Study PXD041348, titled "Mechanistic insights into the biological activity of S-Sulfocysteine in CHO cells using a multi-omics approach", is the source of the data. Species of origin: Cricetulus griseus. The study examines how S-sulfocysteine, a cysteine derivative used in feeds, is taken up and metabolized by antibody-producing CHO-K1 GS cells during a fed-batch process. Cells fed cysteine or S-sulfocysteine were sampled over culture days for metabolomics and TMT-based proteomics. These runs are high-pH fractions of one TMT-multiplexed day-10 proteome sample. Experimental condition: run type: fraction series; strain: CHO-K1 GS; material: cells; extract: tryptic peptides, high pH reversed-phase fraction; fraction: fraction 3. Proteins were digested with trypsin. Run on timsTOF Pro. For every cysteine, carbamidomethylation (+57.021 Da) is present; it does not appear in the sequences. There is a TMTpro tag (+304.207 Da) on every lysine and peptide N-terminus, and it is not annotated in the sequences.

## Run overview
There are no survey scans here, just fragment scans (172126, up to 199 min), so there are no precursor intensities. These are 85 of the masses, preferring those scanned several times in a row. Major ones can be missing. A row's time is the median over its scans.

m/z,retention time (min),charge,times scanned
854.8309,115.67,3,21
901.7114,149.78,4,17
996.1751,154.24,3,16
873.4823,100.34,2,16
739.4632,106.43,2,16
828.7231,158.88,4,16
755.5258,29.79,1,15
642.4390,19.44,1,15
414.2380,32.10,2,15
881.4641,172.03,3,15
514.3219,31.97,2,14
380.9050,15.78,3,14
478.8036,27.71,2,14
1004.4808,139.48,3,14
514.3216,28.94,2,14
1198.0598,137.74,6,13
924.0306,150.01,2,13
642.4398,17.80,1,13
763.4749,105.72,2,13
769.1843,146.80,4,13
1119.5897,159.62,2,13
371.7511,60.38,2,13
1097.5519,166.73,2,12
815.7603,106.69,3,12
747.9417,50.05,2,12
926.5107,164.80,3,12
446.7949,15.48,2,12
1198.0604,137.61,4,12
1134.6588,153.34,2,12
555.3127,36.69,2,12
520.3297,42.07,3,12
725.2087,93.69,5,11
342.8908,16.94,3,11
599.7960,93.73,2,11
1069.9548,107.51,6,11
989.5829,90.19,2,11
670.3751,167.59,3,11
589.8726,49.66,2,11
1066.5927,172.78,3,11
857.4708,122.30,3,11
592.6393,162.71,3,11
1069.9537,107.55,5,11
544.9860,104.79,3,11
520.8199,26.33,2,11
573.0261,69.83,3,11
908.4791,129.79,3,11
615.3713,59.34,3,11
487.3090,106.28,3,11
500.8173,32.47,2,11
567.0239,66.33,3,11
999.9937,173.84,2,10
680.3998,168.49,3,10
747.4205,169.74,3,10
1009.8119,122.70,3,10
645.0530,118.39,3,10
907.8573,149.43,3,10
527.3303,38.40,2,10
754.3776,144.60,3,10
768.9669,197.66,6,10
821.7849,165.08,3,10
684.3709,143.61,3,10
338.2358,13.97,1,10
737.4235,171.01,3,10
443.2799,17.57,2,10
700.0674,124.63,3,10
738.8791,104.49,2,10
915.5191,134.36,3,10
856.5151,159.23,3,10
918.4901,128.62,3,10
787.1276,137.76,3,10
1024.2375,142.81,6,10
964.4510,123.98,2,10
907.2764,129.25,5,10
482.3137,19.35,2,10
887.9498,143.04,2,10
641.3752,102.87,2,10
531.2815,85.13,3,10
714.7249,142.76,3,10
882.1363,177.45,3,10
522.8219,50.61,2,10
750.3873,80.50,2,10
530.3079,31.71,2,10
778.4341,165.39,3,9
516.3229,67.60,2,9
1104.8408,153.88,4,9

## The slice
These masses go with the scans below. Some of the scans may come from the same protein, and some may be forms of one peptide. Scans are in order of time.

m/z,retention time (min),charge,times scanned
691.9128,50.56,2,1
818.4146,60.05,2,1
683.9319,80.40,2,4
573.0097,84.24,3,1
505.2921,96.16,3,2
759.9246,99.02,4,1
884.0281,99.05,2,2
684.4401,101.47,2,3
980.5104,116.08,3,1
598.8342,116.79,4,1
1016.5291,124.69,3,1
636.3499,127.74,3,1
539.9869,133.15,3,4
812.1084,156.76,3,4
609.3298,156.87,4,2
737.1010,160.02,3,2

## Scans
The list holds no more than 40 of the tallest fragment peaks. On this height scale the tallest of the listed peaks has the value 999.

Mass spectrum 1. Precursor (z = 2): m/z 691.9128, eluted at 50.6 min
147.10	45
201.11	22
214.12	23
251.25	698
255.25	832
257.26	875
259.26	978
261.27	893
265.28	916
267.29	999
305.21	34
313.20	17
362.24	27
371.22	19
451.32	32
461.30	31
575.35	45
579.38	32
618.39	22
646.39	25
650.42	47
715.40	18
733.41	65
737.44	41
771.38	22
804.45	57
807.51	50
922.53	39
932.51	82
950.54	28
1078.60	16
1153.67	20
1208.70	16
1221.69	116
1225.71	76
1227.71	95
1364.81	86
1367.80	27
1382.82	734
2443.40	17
Peak identities: y1 +K (451.32), y2 +Q (579.38), y3 +A (650.42), y4 +S (737.44), y6 +NA (922.53), b1 +G (362.24), b2 +V (461.30), b3 +N (575.35), b4 +A (646.39), b5 +S (733.41), b6 +A (804.45), b7 +Q (932.51), b5-H2O (715.40), a4 (618.39), precursor (1382.82), tag ion (305.21)
Suggested sequence: GVNASAQK (confidence 90%)

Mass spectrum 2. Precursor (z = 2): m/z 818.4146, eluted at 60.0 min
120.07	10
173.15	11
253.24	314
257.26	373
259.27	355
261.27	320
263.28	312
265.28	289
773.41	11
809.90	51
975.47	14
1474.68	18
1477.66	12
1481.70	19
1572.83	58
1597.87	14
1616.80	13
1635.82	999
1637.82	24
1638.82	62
Peak identities: y5 (975.47), precursor-NH3++ (809.90), precursor (1635.82)
Suggested sequence: NNQGCFCK (confidence 60%)

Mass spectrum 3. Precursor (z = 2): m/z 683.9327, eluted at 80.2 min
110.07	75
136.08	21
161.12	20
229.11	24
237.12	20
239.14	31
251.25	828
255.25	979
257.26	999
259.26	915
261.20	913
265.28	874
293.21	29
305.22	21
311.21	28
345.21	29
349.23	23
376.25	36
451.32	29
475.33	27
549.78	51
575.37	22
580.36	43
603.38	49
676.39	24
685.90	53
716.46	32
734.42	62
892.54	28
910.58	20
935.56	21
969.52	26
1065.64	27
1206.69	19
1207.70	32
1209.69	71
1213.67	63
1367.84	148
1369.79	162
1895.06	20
Peak identities: y1 +K (451.32), y2 +E (580.36), y5 +QLA (892.54), b1 +A (376.25), b2 +V (475.33), b3 +Q (603.38), b4 +L (716.46)
Suggested sequence: AVQLAEK (confidence 90%)

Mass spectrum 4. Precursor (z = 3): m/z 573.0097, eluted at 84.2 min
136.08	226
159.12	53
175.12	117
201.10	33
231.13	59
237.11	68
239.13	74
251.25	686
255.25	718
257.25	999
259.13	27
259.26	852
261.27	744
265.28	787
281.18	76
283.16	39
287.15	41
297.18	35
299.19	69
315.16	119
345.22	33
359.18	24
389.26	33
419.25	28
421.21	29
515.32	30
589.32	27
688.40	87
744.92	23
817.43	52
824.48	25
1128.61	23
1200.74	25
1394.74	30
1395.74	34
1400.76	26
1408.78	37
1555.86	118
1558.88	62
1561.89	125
Peak identities: y1 +R (175.12), y3 +LT (389.26), y5 +AE (589.32), y6 +V (688.40), y7 +E (817.43), b3++ +YKE (515.32), immonium Y (136.08)
Suggested sequence: YKEVAELTR (confidence 90%)

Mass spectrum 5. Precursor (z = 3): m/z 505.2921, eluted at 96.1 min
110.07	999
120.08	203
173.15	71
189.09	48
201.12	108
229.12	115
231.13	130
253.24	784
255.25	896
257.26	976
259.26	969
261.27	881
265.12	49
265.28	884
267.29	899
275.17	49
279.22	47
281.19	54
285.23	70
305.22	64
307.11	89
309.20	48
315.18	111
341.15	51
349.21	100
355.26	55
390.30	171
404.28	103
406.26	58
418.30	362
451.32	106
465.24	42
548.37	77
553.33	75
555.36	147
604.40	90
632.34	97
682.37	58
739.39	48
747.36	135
Peak identities: y6 (632.34), y7 +D (747.36), b1 +L (418.30), b2 +H (555.36), b8-H2O++ (553.33), a1 (390.30), immonium H (110.07), tag ion (305.22)
Suggested sequence: LHLVDLAGSER (confidence 70%) or IHLVDLAGSER (confidence 20%)

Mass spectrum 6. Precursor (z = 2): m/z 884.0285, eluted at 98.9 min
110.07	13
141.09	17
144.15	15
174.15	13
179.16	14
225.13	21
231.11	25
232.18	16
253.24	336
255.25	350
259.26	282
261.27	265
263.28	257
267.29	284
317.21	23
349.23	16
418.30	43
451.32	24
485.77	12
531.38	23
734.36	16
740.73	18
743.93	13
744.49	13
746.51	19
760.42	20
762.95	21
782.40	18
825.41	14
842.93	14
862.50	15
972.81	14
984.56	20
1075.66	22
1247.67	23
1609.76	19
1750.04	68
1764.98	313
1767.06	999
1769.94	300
Peak identities: y1 +K (451.32), b1 +I (418.30), b2 +I (531.38), precursor (1767.06)
Suggested sequence: IILTEQANEK (confidence 90%)

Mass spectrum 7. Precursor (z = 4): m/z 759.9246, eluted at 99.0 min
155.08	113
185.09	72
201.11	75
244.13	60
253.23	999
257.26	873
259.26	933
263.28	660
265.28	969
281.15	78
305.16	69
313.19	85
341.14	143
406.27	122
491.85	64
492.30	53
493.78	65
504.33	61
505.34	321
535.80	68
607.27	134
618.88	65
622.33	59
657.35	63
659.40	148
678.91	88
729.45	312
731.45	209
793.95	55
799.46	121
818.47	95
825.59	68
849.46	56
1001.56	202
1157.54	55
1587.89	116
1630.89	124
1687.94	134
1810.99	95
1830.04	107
Peak identities: y3++ +VKK (491.85), y6++ +MEN (678.91), y7++ +T (729.45), y8++ +E (793.95), y9 +T (1687.94), y11 +AA (1830.04), b1 +T (406.27), b2 +V (505.34), b4 +PG (659.40), b6-H2O (799.46), b8-H2O (1001.56), int TAA (244.13)
Suggested sequence: TVPGASTTSTAATETMENVKK (confidence 90%)

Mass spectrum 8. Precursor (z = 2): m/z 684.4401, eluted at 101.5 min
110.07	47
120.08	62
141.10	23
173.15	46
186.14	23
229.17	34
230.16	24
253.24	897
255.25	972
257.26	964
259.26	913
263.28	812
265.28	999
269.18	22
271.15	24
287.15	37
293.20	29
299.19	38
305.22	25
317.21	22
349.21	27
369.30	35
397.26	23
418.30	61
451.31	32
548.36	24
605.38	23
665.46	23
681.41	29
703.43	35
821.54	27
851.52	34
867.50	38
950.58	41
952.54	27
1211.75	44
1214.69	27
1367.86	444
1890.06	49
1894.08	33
Peak identities: y1 +K (451.31), y3 +TE (681.41), y5 +GL (851.52), y6 +V (950.58), b1 +I (418.30)
Suggested sequence: IVGLTEK (confidence 60%) or LVVATEK (confidence 25%)

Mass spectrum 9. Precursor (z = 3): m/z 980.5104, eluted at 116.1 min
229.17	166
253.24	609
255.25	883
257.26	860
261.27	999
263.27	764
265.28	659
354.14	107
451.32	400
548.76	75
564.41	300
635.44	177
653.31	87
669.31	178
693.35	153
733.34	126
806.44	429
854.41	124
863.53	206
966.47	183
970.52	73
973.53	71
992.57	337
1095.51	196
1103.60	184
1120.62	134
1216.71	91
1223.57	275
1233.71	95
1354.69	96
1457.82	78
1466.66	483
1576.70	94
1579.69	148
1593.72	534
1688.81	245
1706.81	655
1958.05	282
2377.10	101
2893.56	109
Peak identities: y1 +K (451.32), y2 +I (564.41), y3 +A (635.44), y5 +NN (863.53), y6 +E (992.57), y7 +Q (1120.62), y8 +L (1233.71), b3 +MQE (693.35), b4 +I (806.44), b5 +C (966.47), b6 +E (1095.51), b7 +Q (1223.57), b10 +NQQ (1593.72), b11 +L (1706.81), y7-NH3 (1103.60), y10-NH3 (1457.82), b10-NH3 (1576.70), b11-H2O (1688.81)
Suggested sequence: MQEICEQNQQLLQENNAIK (confidence 99%)

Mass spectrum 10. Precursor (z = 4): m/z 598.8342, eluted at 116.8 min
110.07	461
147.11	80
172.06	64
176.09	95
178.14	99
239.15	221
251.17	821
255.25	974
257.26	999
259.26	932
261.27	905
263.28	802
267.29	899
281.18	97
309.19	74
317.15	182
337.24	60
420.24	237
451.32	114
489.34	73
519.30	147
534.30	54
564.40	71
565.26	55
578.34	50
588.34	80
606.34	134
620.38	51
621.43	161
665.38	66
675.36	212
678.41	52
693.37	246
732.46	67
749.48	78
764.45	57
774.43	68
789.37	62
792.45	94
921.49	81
Peak identities: y1 +K (451.32), y2 +I (564.40), y3 +G (621.43), y4 +Q (749.48), y11+++ (534.30), b1 +D (420.24), b3 +VS (606.34), b4 +S (693.37), b5 +V (792.45), b6 +E (921.49), y4-NH3 (732.46), b4-H2O (675.36), b5-H2O (774.43), a4 (665.38), a5 (764.45), immonium H (110.07)
Suggested sequence: DVSSVELLMNNHQGIK (confidence 99%)

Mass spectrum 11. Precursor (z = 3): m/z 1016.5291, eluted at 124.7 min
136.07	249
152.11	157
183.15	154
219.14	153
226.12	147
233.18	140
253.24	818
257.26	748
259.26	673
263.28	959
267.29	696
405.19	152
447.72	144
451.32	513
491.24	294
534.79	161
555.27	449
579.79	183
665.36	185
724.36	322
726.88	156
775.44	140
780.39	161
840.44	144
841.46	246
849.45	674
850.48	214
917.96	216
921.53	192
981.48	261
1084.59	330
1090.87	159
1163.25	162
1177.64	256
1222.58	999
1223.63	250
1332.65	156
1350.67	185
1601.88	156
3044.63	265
Peak identities: y1 +K (451.32), y5 (921.53), y6 +Y (1084.59), y11++ (849.45), b3 +MTQ (665.36), b6 +NDS (981.48), b9 +QLQ (1350.67), y11-H2O++ (840.44), b9-H2O (1332.65), immonium Y (136.07)
Suggested sequence: MTQNDSQLQPIQFQYQDNIK (confidence 90%)

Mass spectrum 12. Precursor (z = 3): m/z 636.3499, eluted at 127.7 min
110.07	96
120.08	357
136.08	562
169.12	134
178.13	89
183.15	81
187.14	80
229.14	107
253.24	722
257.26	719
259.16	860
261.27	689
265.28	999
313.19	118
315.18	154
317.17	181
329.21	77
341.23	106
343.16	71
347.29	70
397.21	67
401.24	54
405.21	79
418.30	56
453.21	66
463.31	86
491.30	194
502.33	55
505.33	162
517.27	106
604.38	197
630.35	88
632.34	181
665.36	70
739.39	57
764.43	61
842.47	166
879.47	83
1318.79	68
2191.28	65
Peak identities: y5 (632.34), y7 +PI (842.47), b1 +W (491.30), b2 +I (604.38), a1 (463.31), precursor-H2O+++ (630.35), immonium Y (136.08)
Suggested sequence: WIPSNYPITENIR (confidence 90%)

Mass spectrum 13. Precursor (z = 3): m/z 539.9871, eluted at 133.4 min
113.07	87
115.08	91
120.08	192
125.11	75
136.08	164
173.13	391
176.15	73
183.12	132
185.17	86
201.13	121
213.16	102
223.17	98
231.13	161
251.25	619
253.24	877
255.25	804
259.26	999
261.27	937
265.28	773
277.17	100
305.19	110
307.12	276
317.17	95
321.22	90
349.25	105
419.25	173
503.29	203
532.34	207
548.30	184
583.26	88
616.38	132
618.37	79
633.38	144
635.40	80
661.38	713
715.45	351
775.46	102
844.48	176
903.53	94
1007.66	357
Peak identities: y4 (503.29), y5 +L (616.38), y6 +V (715.45), y7 +E (844.48), b1 +N (419.25), b2 +L (532.34), b3 +E (661.38), a3 (633.38)
Suggested sequence: NLELEVLSLQR (confidence 99%)

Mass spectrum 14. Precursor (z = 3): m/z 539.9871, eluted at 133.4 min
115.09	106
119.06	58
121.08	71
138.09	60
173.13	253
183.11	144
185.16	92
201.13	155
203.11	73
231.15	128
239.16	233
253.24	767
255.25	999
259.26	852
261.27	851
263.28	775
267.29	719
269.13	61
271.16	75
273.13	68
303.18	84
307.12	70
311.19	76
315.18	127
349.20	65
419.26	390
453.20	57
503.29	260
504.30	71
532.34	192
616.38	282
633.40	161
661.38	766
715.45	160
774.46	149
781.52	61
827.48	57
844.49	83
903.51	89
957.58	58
Same precursor as scan 13 and at about the same time. Recurring here: scan 13's b1, b2, b3, y4, y5, y6 and y7.
Peak identities: y2 +QR (303.18), y4 +SL (503.29), y5 +L (616.38), y6 +V (715.45), y7 +E (844.49), y8 +L (957.58), b1 +N (419.26), b2 +L (532.34), b3 +E (661.38), b4 +L (774.46), b5 +E (903.51), a3 (633.40)
Suggested sequence: NLELEVLSLQR (confidence 99%)

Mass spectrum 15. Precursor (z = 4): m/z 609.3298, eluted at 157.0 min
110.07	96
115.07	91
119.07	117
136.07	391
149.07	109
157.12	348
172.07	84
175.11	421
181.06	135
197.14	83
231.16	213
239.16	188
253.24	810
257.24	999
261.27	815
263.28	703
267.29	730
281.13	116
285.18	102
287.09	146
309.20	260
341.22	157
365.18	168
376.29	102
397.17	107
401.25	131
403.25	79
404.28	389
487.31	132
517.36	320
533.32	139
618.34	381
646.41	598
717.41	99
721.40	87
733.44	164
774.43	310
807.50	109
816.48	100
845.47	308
Peak identities: y5 (618.34), y6 +V (717.41), y7 +G (774.43), y8 +A (845.47), b1 +V (404.28), b2 +I (517.36), b3 +E (646.41), b4 +S (733.44), b5-H2O (816.48), a1 (376.29)
Suggested sequence: VIESTQDLGNDLAGVMALQR (confidence 90%)

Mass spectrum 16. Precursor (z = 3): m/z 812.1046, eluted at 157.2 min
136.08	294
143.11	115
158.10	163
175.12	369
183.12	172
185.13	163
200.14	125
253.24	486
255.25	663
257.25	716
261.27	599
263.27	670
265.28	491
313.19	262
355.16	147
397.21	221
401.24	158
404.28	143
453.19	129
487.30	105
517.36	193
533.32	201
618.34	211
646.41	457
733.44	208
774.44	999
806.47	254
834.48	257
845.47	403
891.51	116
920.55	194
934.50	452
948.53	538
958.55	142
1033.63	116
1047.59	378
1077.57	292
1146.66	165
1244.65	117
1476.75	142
The same neutral mass as scan 15, at another charge and at about the same time. Shared peaks include scan 15's b1, b2, b3, b4, y5, y7 and y8.
Peak identities: y1 +R (175.12), y4 +ALQ (487.30), y5 +M (618.34), y7 +GV (774.44), y8 +A (845.47), y9 +L (958.55), y12 +GND (1244.65), b1 +V (404.28), b2 +I (517.36), b3 +E (646.41), b4 +S (733.44), b5 +T (834.48), b7 +QD (1077.57), b11 (1476.75), y1-NH3 (158.10)
Suggested sequence: VIESTQDLGNDLAGVMALQR (confidence 99%)

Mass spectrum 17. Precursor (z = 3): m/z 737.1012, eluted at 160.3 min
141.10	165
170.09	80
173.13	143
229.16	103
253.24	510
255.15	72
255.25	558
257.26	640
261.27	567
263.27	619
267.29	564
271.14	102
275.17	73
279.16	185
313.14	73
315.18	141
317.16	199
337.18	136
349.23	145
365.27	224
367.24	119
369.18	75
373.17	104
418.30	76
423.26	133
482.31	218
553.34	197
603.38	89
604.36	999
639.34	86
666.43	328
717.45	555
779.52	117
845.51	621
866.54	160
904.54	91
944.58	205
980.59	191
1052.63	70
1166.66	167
Peak identities: y4 (482.31), y5 +A (553.34), y6 +L (666.43), y7 +L (779.52), y8 +S (866.54), y9 +N (980.59), y11 +DA (1166.66), b1 +L (418.30), b3 +GE (604.36), b4 +I (717.45), b5 +Q (845.51), b6 +V (944.58), y2-NH3 (255.15)
Suggested sequence: LGEIQVVDANSLLAPLPR (confidence 99%)

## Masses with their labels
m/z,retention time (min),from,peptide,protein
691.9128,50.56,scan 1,GVNASAQK,Sptbn1
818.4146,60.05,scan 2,NNQGCFCK (uncertain),"Kif4a, if the peptide is right"
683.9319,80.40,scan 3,AVQLAEK,Man1a2
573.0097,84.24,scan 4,YKEVAELTR,Sptbn1
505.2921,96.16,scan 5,LHLVDLAGSER (I or L uncertain),Kif4a
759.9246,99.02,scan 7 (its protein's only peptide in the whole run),TVPGASTTSTAATETMENVKK,TATA-box binding protein associated factor 4 (A0A8C2MJW9) (rests on one peptide)
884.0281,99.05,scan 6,IILTEQANEK,Kif4a
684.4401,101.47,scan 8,IVGLTEK (uncertain),"Kif4a, if the peptide is right"
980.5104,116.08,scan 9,MQEICEQNQQLLQENNAIK,Kif4a
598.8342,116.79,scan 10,DVSSVELLMNNHQGIK,Sptbn1
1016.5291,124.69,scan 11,MTQNDSQLQPIQFQYQDNIK,Kif4a
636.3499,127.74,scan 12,WIPSNYPITENIR,Ttpal
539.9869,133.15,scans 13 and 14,NLELEVLSLQR,Kif4a
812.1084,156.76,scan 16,VIESTQDLGNDLAGVMALQR,Sptbn1
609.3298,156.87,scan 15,VIESTQDLGNDLAGVMALQR,Sptbn1
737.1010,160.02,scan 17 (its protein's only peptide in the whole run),LGEIQVVDANSLLAPLPR,Engase (rests on one peptide)

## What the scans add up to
- Scans 1, 4, 10, 15 and 16: 4 peptides of Spectrin beta chain (Sptbn1, A0A8C2QCP7). These scans cover residues 586-593, 831-839, 977-996 and 1942-1957 of its 2363 residues.
- Scans 5, 6, 9, 11, 13 and 14: 5 peptides of Kinesin family member 4 (Kif4a, A0A8C2ME11). These scans cover residues 237-247, 421-430, 547-577 and 977-995 of its 1231 residues. Scans 2 and 8 may belong here too.